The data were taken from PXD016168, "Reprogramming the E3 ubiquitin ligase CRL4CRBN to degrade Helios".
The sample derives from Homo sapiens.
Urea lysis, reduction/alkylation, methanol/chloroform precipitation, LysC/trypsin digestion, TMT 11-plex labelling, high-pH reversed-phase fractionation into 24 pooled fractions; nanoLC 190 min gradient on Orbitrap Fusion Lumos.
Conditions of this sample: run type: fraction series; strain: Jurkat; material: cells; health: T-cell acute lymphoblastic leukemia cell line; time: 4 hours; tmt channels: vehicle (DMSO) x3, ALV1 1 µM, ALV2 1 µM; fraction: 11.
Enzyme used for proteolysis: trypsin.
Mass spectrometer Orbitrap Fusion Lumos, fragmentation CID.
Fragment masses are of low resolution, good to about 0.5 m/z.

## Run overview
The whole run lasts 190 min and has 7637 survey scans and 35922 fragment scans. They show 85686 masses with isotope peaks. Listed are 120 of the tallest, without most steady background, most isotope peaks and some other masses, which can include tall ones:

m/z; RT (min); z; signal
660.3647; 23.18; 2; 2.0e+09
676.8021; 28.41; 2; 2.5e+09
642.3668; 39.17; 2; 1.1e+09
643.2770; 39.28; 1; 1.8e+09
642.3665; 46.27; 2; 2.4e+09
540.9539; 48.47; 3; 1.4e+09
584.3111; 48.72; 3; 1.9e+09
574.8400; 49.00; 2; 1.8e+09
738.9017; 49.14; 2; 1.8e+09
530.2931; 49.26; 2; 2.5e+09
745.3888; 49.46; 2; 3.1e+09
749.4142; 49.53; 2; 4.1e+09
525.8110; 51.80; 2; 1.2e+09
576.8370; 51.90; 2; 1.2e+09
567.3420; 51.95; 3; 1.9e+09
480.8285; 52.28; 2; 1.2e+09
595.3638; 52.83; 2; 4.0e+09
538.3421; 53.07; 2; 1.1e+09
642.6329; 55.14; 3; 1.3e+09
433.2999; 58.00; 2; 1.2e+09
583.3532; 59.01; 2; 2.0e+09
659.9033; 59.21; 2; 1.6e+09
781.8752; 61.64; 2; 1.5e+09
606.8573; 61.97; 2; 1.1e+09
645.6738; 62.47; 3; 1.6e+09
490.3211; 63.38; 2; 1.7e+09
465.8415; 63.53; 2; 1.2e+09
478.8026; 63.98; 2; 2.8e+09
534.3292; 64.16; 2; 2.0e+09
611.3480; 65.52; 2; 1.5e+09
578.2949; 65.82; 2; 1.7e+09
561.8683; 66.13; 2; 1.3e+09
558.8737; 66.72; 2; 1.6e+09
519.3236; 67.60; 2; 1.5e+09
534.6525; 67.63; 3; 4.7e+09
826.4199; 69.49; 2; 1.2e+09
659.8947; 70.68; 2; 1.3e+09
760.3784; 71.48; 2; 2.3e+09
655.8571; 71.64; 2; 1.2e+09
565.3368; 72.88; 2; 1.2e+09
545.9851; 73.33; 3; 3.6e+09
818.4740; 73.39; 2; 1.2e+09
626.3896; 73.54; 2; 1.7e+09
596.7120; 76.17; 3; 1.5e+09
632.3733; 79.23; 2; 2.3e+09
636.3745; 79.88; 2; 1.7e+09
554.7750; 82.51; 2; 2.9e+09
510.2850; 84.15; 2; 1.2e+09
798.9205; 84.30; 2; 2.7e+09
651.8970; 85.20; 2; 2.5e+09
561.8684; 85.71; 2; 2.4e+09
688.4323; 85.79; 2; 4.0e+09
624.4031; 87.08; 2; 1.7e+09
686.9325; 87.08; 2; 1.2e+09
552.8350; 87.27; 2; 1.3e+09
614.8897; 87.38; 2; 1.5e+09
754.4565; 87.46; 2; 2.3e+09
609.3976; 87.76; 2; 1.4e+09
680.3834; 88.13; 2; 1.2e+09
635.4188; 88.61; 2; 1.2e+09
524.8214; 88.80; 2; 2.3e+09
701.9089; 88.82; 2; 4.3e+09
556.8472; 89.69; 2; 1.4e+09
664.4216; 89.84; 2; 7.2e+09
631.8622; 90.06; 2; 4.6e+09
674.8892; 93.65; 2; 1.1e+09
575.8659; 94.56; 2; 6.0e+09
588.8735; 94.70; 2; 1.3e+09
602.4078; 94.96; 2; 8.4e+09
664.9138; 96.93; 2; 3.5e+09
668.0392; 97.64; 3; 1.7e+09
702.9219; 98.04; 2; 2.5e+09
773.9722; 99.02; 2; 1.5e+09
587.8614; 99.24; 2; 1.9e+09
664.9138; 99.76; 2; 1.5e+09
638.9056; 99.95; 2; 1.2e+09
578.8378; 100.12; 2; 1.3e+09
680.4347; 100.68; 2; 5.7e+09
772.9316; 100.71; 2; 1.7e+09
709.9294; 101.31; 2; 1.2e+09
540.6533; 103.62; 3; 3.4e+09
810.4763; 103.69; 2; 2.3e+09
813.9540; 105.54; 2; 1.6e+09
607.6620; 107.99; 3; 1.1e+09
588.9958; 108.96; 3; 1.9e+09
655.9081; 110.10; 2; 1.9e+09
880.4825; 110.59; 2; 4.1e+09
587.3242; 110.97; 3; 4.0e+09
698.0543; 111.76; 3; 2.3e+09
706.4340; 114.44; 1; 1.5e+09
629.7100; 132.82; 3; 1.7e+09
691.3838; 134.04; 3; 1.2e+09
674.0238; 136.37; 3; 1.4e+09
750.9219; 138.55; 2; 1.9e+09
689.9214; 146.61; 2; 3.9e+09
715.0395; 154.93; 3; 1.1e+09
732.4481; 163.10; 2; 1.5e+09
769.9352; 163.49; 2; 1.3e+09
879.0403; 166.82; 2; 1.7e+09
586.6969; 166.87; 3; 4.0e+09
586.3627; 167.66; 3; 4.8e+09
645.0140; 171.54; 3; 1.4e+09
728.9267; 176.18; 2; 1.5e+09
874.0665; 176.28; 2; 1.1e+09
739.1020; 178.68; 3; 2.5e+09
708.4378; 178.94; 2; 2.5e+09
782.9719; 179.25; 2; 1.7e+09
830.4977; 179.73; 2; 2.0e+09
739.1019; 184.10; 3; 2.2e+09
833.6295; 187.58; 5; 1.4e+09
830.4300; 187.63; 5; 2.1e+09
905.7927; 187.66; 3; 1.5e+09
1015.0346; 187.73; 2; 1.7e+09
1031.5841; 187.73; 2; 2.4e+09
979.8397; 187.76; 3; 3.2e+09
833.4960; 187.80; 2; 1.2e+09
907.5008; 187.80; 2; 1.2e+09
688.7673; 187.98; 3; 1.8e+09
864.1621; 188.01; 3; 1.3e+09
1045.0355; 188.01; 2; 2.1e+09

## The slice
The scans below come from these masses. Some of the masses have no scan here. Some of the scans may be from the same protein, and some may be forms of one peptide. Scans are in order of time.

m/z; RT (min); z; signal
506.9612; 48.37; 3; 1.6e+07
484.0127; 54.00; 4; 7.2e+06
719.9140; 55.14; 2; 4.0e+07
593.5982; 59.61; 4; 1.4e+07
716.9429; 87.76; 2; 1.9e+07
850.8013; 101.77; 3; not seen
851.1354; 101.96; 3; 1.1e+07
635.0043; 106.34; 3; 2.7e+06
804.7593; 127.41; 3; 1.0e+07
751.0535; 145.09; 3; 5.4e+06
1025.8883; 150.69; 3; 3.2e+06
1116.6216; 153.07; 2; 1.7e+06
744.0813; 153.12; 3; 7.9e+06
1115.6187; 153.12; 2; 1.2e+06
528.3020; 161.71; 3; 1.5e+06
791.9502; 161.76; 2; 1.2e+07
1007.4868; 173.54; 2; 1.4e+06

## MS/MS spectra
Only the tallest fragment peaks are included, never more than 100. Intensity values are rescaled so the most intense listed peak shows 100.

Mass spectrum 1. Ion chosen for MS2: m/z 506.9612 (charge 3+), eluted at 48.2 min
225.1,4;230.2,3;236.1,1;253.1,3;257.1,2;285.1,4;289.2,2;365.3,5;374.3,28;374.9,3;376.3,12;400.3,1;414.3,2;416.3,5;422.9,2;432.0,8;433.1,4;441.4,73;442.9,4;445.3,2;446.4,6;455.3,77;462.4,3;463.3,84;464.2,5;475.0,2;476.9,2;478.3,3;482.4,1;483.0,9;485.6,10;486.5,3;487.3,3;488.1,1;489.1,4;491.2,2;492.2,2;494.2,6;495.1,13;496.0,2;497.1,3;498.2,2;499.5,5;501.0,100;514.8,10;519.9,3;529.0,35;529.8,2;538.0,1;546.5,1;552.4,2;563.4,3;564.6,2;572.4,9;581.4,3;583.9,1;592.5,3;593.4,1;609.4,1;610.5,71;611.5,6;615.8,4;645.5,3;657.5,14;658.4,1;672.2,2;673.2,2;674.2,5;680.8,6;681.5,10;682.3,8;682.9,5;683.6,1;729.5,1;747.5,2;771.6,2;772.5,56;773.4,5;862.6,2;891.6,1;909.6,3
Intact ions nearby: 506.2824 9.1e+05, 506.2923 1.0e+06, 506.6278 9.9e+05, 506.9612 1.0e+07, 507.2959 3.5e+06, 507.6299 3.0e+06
Leading candidate: [TMT6plex]-SVLQDHFSK[TMT6plex] (almost certain)
Peak annotations:
376.3,y1
463.3,y2
610.5,y3
747.5,y4
374.3,y4++
432.0,y5++
416.3,b2
657.5,b4
772.5,b5
909.6,b6
455.3,b6++
529.0,b7++
572.4,b8++
501.0,precursor-H2O+++
464.2,y2 13C
611.5,y3 13C
658.4,b4 13C
773.4,b5 13C

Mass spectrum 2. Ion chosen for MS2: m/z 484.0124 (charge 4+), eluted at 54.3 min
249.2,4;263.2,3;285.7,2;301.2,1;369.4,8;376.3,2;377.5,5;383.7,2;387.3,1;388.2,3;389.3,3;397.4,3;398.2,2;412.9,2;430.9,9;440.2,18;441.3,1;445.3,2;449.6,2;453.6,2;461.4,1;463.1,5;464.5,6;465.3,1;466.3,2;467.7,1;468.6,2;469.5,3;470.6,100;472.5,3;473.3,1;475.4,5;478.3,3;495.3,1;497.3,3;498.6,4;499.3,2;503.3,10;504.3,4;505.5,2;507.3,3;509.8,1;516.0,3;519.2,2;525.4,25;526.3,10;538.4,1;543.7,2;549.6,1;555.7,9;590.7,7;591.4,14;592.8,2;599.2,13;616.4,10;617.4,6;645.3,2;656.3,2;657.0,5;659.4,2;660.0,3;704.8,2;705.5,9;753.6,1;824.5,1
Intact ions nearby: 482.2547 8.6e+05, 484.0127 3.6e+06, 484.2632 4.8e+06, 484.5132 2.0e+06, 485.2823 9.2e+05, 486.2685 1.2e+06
Leading candidate: [TMT6plex]-ASHPDC[Carbamidomethyl]VLAHLNTLR (almost certain)
Peak annotations:
389.3,y3
503.3,y4
616.4,y5
469.5,y8++
599.2,y10++
470.6,y12+++
388.2,b2
525.4,b3
369.4,b5++
555.7,b8++
659.4,b10++
507.3,b3-H2O
497.3,a3
440.2,b10+++ or b6-H2O++
504.3,y4 13C
526.3,b3 13C

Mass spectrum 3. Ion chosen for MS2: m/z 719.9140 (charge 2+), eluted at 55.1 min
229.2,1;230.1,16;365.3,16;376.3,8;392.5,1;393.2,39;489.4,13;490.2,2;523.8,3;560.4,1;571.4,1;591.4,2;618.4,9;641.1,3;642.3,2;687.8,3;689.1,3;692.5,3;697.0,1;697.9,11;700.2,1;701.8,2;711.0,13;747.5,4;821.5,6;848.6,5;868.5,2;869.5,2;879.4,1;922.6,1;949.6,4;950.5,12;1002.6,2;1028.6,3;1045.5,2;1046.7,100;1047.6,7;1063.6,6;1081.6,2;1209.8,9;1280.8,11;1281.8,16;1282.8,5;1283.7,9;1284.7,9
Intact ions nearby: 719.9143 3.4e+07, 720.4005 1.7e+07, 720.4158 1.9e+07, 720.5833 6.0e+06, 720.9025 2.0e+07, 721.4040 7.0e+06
Leading candidate: [TMT6plex]-YPTTEELK[TMT6plex] (almost certain)
Peak annotations:
376.3,y1
489.4,y2
618.4,y3
747.5,y4
848.6,y5
949.6,y6
1046.7,y7
523.8,y7++
393.2,b1
591.4,b3
692.5,b4
821.5,b5
950.5,b6
1063.6,b7
1028.6,y7-H2O
365.3,a1
711.0,precursor-H2O++
490.2,y2 13C
1047.6,y7 13C

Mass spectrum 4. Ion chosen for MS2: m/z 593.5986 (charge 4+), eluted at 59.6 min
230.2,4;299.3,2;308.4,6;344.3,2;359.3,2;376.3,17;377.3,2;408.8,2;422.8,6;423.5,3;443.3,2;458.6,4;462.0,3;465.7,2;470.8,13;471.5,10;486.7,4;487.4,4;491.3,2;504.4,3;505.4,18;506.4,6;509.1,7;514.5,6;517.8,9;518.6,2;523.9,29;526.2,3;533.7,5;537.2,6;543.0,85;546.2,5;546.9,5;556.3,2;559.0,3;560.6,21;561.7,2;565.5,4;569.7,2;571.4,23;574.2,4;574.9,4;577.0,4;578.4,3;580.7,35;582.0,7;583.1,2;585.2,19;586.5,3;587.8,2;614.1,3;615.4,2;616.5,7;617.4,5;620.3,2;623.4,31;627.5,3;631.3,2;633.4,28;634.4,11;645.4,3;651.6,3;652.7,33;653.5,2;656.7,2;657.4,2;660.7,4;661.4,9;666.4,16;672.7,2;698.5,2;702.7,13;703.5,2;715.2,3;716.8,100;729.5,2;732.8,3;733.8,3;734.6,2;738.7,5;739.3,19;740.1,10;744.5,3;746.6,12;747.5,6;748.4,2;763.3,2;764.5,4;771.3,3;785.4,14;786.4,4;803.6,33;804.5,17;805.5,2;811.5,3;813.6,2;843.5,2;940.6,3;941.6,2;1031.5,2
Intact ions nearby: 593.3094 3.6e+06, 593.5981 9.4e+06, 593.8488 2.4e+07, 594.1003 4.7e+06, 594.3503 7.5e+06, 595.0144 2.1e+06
Leading candidate: [TMT6plex]-K[TMT6plex]QEAGFALQHGLQEK[TMT6plex] (almost certain)
Peak annotations:
376.3,y1
505.4,y2
633.4,y3
746.6,y4
803.6,y5
940.6,y6
470.8,y6++
764.5,y12++
560.6,b6++
652.7,b8++
716.8,b9++
523.9,b10+++
543.0,b11+++
580.7,b12+++
623.4,b13+++
666.4,b14+++
698.5,b2-NH3
785.4,b10++ or y5-H2O
377.3,y1 13C
506.4,y2 13C
634.4,y3 13C
747.5,y4 13C
804.5,y5 13C
941.6,y6 13C

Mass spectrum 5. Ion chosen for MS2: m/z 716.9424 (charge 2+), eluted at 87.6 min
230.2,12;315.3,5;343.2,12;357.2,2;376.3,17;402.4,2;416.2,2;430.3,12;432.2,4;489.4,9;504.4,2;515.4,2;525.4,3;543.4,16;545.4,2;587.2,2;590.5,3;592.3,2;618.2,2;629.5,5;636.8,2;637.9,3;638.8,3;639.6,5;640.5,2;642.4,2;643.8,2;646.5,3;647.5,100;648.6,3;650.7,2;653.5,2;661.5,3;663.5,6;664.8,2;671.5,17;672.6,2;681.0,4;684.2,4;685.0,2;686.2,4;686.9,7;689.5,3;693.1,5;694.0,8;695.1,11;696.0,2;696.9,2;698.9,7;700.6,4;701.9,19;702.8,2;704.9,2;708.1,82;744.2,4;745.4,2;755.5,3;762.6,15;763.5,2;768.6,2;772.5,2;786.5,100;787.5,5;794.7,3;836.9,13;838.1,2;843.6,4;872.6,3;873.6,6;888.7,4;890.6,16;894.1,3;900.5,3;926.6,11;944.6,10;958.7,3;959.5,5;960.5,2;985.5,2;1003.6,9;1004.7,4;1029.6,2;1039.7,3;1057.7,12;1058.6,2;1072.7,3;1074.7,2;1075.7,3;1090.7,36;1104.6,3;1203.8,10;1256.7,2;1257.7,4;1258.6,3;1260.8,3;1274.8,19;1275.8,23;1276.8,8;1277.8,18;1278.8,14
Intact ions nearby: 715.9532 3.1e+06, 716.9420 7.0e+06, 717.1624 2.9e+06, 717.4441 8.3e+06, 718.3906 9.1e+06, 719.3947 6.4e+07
Leading candidate: [TMT6plex]-LSLQDGTLK[TMT6plex] (almost certain)
Peak annotations:
376.3,y1
489.4,y2
590.5,y3
647.5,y4
762.6,y5
890.6,y6
1003.6,y7
1090.7,y8
343.2,b1
430.3,b2
543.4,b3
671.5,b4
786.5,b5
843.6,b6
944.6,b7
1057.7,b8
629.5,y4-H2O
872.6,y6-H2O
873.6,y6-NH3
1072.7,y8-H2O
525.4,b3-H2O
653.5,b4-H2O
926.6,b7-H2O
1039.7,b8-H2O
315.3,a1
515.4,a3
708.1,precursor-H2O++
648.6,y4 13C
672.6,b4 13C
763.5,y5 13C
787.5,b5 13C
1004.7,y7 13C
1058.6,b8 13C

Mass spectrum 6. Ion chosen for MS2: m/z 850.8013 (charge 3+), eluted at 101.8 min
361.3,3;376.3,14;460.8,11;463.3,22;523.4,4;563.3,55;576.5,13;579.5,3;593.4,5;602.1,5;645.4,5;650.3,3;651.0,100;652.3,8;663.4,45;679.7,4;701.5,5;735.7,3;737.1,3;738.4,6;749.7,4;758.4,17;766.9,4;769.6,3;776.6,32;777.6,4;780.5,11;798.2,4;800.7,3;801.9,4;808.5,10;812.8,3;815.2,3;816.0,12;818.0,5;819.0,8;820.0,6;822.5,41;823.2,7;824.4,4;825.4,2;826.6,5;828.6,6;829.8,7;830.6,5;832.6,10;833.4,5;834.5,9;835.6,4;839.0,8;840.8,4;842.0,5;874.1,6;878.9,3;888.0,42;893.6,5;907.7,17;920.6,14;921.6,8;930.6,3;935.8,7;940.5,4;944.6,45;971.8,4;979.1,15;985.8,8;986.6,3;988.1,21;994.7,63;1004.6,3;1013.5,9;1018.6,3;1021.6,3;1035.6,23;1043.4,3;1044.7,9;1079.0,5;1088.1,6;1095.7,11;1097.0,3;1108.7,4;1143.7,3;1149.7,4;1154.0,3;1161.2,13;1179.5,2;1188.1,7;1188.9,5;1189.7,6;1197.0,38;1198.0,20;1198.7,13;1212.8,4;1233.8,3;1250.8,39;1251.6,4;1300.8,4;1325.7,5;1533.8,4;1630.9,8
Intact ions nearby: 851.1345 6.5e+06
Leading candidate: [TMT6plex]-MSDK[TMT6plex]PPADTNQMLSLSK[TMT6plex] (almost certain)
Peak annotations:
376.3,y1
463.3,y2
576.5,y3
663.4,y4
776.6,y5
907.7,y6
1035.6,y7
1149.7,y8
1250.8,y9
1533.8,y12
1630.9,y13
816.0,y13++
994.7,y14++
1095.7,y16++
361.3,b1
563.3,b3
920.6,b4
460.8,b4++
593.4,b7++
1300.8,b8
651.0,b8++
701.5,b9++
822.5,b11++
888.0,b12++
944.6,b13++
988.1,b14++
1044.7,b15++
1088.1,b16++
645.4,y4-H2O
1018.6,y7-NH3
979.1,b14-H2O++
758.4,b10++ or y12-H2O++
777.6,y5 13C
921.6,b4 13C
1251.6,y9 13C

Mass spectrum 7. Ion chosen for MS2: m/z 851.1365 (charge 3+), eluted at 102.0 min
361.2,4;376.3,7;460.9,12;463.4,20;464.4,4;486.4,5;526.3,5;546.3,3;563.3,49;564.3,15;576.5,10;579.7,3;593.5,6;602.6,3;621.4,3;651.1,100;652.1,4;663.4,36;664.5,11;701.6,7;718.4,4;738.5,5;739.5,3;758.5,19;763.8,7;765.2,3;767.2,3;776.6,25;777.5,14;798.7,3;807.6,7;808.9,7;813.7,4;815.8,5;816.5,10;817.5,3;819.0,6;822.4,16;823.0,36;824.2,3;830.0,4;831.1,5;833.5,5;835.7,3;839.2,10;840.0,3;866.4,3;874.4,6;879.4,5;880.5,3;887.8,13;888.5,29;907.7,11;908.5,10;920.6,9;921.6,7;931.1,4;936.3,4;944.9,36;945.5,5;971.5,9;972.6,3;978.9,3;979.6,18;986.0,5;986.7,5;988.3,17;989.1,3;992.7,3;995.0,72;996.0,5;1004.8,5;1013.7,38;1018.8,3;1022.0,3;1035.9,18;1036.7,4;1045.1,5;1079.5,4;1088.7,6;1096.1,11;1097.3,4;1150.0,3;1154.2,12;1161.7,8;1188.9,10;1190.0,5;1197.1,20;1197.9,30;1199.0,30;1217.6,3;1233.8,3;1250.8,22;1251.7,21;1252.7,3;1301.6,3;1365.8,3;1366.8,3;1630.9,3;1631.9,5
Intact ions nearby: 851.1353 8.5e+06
Leading candidate: [TMT6plex]-MSDK[TMT6plex]PPADTNQMLSLSK[TMT6plex] at M+1 (about even) or [TMT6plex]-MSDK[TMT6plex]PPADTN[Deamidated]QMLSLSK[TMT6plex] (less likely) or [TMT6plex]-MSDK[TMT6plex]PPADTNQ[Deamidated]MLSLSK[TMT6plex] (less likely)
Peak annotations, taking the likeliest candidate:
376.3,y1
463.4,y2
576.5,y3
663.4,y4
776.6,y5
907.7,y6
1250.8,y9
1365.8,y10
1630.9,y13
995.0,y14++
563.3,b3
920.6,b4
460.9,b4++
651.1,b8++
822.4,b11++
887.8,b12++
944.9,b13++
988.3,b14++
1233.8,y9-NH3
758.5,b10++ or y5-H2O
464.4,y2 13C
564.3,b3 13C
664.5,y4 13C
777.5,y5 13C
921.6,b4 13C
1251.7,y9 13C
1366.8,y10 13C

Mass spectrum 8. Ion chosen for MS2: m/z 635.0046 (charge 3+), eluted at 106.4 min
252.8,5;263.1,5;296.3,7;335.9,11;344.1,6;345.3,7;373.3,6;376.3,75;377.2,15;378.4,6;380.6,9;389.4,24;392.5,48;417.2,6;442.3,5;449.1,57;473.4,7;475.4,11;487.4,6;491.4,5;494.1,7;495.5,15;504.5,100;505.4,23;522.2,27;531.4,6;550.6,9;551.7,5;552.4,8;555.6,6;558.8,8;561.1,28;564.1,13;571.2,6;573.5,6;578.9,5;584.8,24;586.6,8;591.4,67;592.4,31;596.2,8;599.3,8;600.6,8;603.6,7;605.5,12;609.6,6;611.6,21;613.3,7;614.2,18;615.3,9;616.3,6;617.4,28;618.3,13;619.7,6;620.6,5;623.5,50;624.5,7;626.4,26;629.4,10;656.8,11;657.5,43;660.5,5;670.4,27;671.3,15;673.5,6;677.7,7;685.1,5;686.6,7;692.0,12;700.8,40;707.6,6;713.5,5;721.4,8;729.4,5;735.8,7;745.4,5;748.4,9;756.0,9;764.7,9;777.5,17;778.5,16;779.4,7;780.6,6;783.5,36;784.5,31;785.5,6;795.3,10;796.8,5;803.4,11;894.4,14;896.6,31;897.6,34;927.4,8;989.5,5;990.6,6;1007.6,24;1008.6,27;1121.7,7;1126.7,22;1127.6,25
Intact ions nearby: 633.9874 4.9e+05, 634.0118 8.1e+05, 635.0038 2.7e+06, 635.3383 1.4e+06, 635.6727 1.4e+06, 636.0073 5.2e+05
Leading candidate: [TMT6plex]-DPNNLLN[Deamidated]DWSQK[TMT6plex] (highly likely)
Peak annotations:
376.3,y1
591.4,y3
296.3,y3++
777.5,y4
389.4,y4++
1007.6,y6
561.1,y7++
617.4,y8++
345.3,b1
442.3,b2
670.4,b4
783.5,b5
392.5,b5++
896.6,b6
449.1,b6++
1126.7,b8
564.1,b8++
656.8,b9++
700.8,b10++
764.7,b11++
487.4,y2-NH3
573.5,y3-H2O
989.5,y6-H2O
990.6,y6-NH3
504.5,y2 or y6++
377.2,y1 13C
592.4,y3 13C
671.3,b4 13C

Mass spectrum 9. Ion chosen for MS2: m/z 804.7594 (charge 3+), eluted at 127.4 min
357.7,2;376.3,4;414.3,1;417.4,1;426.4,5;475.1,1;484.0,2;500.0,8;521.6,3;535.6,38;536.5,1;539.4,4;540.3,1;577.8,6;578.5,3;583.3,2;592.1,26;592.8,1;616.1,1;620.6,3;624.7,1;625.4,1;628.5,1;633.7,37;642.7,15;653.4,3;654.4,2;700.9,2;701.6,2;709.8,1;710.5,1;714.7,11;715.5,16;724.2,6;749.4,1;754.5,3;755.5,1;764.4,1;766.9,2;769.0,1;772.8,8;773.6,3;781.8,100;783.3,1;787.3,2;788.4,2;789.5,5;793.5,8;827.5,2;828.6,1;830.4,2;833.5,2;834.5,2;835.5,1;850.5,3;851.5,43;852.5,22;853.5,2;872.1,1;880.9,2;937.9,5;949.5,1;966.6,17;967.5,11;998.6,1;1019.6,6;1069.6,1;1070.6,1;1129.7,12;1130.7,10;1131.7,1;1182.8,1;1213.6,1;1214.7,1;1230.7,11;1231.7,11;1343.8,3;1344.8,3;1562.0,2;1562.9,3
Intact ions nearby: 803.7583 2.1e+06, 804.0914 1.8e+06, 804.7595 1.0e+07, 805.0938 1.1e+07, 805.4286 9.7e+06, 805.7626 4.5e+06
Leading candidate: [TMT6plex]-AFEHLGNALTYDPTNYK[TMT6plex] (almost certain)
Peak annotations:
376.3,y1
539.4,y2
653.4,y3
754.5,y4
851.5,y5
426.4,y5++
966.6,y6
1129.7,y7
1230.7,y8
1343.8,y9
793.5,y12++
357.7,b4++
500.0,b7++
1069.6,b8
535.6,b8++
1182.8,b9
592.1,b9++
642.7,b10++
724.2,b11++
1562.0,b12
781.8,b12++
633.7,b10-H2O++
772.8,b12-H2O++ or b12-NH3++
540.3,y2 13C
755.5,y4 13C
852.5,y5 13C
967.5,y6 13C
1130.7,y7 13C
1562.9,b12 13C

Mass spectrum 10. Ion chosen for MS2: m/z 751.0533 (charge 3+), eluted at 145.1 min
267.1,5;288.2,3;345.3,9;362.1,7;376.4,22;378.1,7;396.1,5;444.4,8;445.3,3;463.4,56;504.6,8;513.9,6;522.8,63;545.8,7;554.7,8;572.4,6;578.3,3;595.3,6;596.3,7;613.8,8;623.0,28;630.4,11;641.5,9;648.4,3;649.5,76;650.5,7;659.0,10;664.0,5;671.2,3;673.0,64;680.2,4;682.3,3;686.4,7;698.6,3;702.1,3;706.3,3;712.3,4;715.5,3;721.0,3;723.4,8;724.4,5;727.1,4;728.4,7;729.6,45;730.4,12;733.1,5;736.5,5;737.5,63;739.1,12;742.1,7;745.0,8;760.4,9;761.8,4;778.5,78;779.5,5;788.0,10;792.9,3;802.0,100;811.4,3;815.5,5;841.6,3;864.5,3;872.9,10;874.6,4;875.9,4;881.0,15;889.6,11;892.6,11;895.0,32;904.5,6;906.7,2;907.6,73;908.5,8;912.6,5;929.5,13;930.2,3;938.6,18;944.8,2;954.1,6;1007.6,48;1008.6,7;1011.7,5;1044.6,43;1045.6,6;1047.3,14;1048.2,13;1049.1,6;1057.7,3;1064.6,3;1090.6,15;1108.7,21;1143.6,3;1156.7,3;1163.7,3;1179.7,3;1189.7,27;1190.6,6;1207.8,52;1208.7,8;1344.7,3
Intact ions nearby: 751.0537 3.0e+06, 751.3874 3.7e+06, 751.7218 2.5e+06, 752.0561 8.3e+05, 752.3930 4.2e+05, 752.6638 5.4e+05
Leading candidate: [TMT6plex]-DVWVYDTVHEEWSK[TMT6plex] (almost certain)
Peak annotations:
376.4,y1
463.4,y2
649.5,y3
778.5,y4
907.6,y5
1044.6,y6
522.8,y6++
1143.6,y7
572.4,y7++
623.0,y8++
811.4,y11++
904.5,y12++
954.1,y13++
345.3,b1
444.4,b2
630.4,b3
729.6,b4
892.6,b5
1007.6,b6
1108.7,b7
1207.8,b8
1344.7,b9
673.0,b9++
737.5,b10++
802.0,b11++
895.0,b12++
938.6,b13++
760.4,y4-H2O
889.6,y5-H2O
1090.6,b7-H2O
1189.7,b8-H2O
929.5,b13-H2O++
650.5,y3 13C
730.4,b4 13C
779.5,y4 13C
908.5,y5 13C
1008.6,b6 13C
1045.6,y6 13C
1190.6,b8-H2O 13C
1208.7,b8 13C

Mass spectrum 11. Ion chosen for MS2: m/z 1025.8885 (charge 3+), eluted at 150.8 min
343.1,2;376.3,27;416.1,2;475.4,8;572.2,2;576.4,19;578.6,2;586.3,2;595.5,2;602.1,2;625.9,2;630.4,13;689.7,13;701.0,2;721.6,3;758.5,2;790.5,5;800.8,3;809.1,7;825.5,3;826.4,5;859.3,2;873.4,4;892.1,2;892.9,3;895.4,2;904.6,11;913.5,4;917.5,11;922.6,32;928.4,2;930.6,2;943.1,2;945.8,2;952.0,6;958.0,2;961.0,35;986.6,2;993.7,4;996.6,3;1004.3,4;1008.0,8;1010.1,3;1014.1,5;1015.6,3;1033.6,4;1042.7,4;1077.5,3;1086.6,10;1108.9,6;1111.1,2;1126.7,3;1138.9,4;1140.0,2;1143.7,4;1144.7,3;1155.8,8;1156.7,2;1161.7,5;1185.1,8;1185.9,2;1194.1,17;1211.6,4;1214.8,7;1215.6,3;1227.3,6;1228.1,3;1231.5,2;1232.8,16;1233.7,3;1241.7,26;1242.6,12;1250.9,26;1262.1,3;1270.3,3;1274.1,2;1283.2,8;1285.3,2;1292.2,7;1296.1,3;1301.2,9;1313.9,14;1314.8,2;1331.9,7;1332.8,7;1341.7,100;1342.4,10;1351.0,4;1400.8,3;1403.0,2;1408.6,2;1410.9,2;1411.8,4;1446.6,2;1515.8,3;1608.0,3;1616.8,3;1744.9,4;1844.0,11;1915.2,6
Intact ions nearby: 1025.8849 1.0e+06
Leading candidate: [TMT6plex]-LSAEPVTDLSASDTQVAQENTLTVK[TMT6plex] (almost certain)
Peak annotations:
376.3,y1
475.4,y2
576.4,y3
689.7,y4
790.5,y5
904.6,y6
1033.6,y7
1161.7,y8
1232.8,y9
1331.9,y10
917.5,y15++
961.0,y16++
630.4,b4
1042.7,b8
1155.8,b9
1400.8,b12
701.0,b12++
1515.8,b13
758.5,b13++
1616.8,b14
809.1,b14++
1744.9,b15
1844.0,b16
922.6,b16++
1915.2,b17
1086.6,b19++
1194.1,b21++
1250.9,b22++
1301.2,b23++
1351.0,b24++
1015.6,y7-H2O
1241.7,b22-H2O++
1341.7,b24-H2O++
1313.9,b11 or y10-H2O
1156.7,b9 13C
1233.7,y9 13C
1332.8,y10 13C

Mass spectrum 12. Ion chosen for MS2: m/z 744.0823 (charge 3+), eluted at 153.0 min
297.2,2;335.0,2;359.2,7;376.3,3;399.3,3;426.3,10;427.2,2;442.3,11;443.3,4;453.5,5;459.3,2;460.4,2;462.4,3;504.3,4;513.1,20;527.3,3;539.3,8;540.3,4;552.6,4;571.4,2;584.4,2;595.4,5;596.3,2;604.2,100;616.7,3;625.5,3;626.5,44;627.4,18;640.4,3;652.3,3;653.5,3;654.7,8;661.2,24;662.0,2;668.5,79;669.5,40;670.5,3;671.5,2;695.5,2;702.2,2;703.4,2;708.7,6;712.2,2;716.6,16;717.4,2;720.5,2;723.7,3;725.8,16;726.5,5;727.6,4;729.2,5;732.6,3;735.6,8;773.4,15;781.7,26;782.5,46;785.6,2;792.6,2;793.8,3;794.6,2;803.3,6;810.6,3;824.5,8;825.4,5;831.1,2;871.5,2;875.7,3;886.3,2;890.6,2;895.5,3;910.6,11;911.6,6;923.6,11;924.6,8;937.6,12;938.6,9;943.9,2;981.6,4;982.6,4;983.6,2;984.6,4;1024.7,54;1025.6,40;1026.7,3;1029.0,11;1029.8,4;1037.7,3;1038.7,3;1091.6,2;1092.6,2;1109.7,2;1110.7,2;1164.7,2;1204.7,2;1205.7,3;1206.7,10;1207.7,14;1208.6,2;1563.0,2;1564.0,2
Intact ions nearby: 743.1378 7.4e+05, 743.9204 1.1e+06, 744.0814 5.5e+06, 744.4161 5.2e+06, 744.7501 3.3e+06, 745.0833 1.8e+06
Leading candidate: [TMT6plex]-EPGIPSLTPQAELPEPAVR (almost certain)
Peak annotations:
442.3,y4
668.5,y6
335.0,y6++
910.6,y8
981.6,y9
1109.7,y10
1206.7,y11
604.2,y11++
654.7,y12++
359.2,b1
626.5,b4
810.6,b6
923.6,b7
1024.7,b8
513.1,b8++
625.5,b10++
661.2,b11++
725.8,b12++
1029.0,b18++
716.6,b12-H2O++
695.5,a5
781.7,y7 or b13++
443.3,y4 13C
627.4,b4 13C
669.5,y6 13C
911.6,y8 13C
924.6,b7 13C
1025.6,b8 13C

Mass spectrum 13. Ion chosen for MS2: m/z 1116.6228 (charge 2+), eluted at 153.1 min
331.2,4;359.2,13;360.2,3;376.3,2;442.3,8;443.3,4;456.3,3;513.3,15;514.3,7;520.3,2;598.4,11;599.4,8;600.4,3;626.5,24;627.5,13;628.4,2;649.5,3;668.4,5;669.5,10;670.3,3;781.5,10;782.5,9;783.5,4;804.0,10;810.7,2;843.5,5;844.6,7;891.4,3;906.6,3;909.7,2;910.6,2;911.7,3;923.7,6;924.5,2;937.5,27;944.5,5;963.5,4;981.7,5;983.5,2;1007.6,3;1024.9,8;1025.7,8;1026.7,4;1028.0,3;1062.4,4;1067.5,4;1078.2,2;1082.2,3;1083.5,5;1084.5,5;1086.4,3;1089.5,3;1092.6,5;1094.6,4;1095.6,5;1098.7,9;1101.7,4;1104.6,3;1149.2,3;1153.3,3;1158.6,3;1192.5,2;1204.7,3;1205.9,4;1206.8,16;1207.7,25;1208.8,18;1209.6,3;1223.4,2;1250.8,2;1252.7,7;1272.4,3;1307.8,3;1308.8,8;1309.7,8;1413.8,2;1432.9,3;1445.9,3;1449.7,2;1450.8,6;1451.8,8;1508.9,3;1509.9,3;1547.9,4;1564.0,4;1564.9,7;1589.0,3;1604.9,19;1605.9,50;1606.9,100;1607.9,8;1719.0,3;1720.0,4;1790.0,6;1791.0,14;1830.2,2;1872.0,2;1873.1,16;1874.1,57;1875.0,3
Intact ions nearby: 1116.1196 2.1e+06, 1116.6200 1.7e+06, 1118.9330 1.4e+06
Leading candidate: [TMT6plex]-EPGIPSLTPQ[Deamidated]AELPEPAVR at M+1 (highly likely)
Peak annotations:
442.3,y4
668.4,y6
781.5,y7
910.6,y8
981.7,y9
1207.7,y11
1308.8,y12
1508.9,y14
1605.9,y15
1719.0,y16
1873.1,y18
937.5,y18++
359.2,b1
456.3,b2
513.3,b3
626.5,b4
923.7,b7
1250.8,b10
1450.8,b12
1564.0,b13
1790.0,b15
1092.6,y10-H2O
1589.0,y15-NH3
1432.9,b12-H2O
331.2,a1
598.4,a4
360.2,b1 13C
627.5,b4 13C
924.5,b7 13C
1208.8,y11 13C
1509.9,y14 13C

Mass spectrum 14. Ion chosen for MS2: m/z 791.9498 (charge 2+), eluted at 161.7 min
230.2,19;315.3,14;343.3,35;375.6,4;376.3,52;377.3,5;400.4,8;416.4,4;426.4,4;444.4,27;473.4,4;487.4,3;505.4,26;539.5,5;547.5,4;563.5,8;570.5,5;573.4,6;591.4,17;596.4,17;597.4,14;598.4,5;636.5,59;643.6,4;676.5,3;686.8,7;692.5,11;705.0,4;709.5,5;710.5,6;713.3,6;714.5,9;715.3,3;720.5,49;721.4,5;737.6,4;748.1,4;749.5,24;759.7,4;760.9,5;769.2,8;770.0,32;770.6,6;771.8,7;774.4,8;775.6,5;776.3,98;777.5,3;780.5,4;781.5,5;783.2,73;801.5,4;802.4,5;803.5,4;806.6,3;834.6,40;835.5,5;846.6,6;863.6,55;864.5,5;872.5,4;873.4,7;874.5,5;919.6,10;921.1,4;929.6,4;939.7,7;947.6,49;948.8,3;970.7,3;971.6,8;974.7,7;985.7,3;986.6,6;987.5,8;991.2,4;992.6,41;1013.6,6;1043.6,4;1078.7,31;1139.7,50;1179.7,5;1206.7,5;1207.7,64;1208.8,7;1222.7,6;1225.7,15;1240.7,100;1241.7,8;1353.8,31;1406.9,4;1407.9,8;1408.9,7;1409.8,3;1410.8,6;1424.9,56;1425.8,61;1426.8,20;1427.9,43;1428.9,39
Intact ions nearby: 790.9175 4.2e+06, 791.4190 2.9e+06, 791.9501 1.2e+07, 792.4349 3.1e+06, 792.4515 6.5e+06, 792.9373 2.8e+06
Leading candidate: [TMT6plex]-LTFENIMEK[TMT6plex] (almost certain)
Peak annotations:
376.3,y1
505.4,y2
636.5,y3
749.5,y4
863.6,y5
992.6,y6
1139.7,y7
570.5,y7++
1240.7,y8
343.3,b1
444.4,b2
591.4,b3
720.5,b4
834.6,b5
947.6,b6
1078.7,b7
1207.7,b8
487.4,y2-H2O
846.6,y5-NH3
974.7,y6-H2O
1222.7,y8-H2O
426.4,b2-H2O
573.4,b3-H2O
929.6,b6-H2O
315.3,a1
416.4,a2
563.5,a3
692.5,a4
919.6,a6
1179.7,a8
783.2,precursor-H2O++
377.3,y1 13C
721.4,b4 13C
835.5,b5 13C
864.5,y5 13C
1208.8,b8 13C
1241.7,y8 13C

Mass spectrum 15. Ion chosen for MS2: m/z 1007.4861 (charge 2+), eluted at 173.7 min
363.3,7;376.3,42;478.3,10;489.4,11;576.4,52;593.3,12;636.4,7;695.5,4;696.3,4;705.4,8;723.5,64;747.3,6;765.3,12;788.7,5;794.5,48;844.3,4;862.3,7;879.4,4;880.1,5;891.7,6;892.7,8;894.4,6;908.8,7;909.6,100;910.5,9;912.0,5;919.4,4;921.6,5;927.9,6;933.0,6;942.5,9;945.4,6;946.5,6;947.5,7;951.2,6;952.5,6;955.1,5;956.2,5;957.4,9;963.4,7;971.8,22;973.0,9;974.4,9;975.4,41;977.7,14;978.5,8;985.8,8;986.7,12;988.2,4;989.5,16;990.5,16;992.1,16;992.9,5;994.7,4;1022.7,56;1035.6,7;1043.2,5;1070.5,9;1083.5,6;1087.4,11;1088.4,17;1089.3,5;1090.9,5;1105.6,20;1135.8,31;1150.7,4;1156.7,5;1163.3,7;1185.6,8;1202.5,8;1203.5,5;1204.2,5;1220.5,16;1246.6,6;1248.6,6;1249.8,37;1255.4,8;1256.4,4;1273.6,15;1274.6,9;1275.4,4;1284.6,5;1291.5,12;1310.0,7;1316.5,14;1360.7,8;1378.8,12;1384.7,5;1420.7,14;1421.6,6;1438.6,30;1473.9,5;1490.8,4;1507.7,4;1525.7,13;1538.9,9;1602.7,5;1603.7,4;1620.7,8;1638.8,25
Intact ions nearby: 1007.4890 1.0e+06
Leading candidate: GDDTSC[Carbamidomethyl]ENLLDAFSIK[TMT6plex] (almost certain)
Peak annotations:
376.3,y1
489.4,y2
576.4,y3
723.5,y4
794.5,y5
909.6,y6
1022.7,y7
1135.8,y8
1249.8,y9
1378.8,y10
1538.9,y11
921.6,y14++
636.4,b6
765.3,b7
879.4,b8
1105.6,b10
1220.5,b11
1291.5,b12
1438.6,b13
1525.7,b14
1638.8,b15
705.4,y4-H2O
1360.7,y10-H2O
747.3,b7-H2O
862.3,b8-NH3
974.4,b9-H2O
975.4,b9-NH3
1087.4,b10-H2O
1202.5,b11-H2O
1273.6,b12-H2O
1420.7,b13-H2O
1507.7,b14-H2O
1620.7,b15-H2O
910.5,y6 13C

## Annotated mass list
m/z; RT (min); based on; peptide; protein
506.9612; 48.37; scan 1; [TMT6plex]-SVLQDHFSK[TMT6plex]; SYNE2
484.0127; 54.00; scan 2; [TMT6plex]-ASHPDC[Carbamidomethyl]VLAHLNTLR; KLHL25
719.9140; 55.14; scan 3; [TMT6plex]-YPTTEELK[TMT6plex]; SYNE2
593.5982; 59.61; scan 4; [TMT6plex]-K[TMT6plex]QEAGFALQHGLQEK[TMT6plex]; SYNE2
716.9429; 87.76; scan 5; [TMT6plex]-LSLQDGTLK[TMT6plex]; SYNE2
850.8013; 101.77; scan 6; [TMT6plex]-MSDK[TMT6plex]PPADTNQMLSLSK[TMT6plex]; NSD1
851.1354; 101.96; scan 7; [TMT6plex]-MSDK[TMT6plex]PPADTNQMLSLSK[TMT6plex] at M+1 (uncertain); NSD1
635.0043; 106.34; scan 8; [TMT6plex]-DPNNLLN[Deamidated]DWSQK[TMT6plex]; PSMD12
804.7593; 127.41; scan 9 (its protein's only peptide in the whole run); [TMT6plex]-AFEHLGNALTYDPTNYK[TMT6plex]; BBS4 (rests on one peptide)
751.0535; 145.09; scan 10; [TMT6plex]-DVWVYDTVHEEWSK[TMT6plex]; KLHL25
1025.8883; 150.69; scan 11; [TMT6plex]-LSAEPVTDLSASDTQVAQENTLTVK[TMT6plex]; SYNE2
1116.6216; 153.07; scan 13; [TMT6plex]-EPGIPSLTPQ[Deamidated]AELPEPAVR at M+1; NSD1
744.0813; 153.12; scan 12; [TMT6plex]-EPGIPSLTPQAELPEPAVR; NSD1
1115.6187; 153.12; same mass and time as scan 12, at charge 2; [TMT6plex]-EPGIPSLTPQAELPEPAVR; NSD1
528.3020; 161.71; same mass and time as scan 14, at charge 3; [TMT6plex]-LTFENIMEK[TMT6plex]; SYNE2
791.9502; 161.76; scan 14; [TMT6plex]-LTFENIMEK[TMT6plex]; SYNE2
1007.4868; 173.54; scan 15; GDDTSC[Carbamidomethyl]ENLLDAFSIK[TMT6plex]; SYNE2

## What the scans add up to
- Scans 1, 3, 4, 5, 11, 14 and 15: 7 peptides of Nesprin-2 (SYNE2, Q8WXH0). These scans cover residues 1337-1361, 1394-1409, 1830-1838, 2164-2178, 2299-2307, 3633-3641 and 4492-4499 of its 6885 residues.
- Scans 2 and 10: 2 peptides of Kelch-like protein 25 (KLHL25, Q9H0H3). These scans cover residues 26-40 and 357-370 of its 589 residues.
- Scans 6, 7, 12 and 13: 2 peptides of Histone-lysine N-methyltransferase, H3 lysine-36 specific (NSD1, Q96L73). These scans cover residues 1250-1268 and 2250-2266 of its 2696 residues.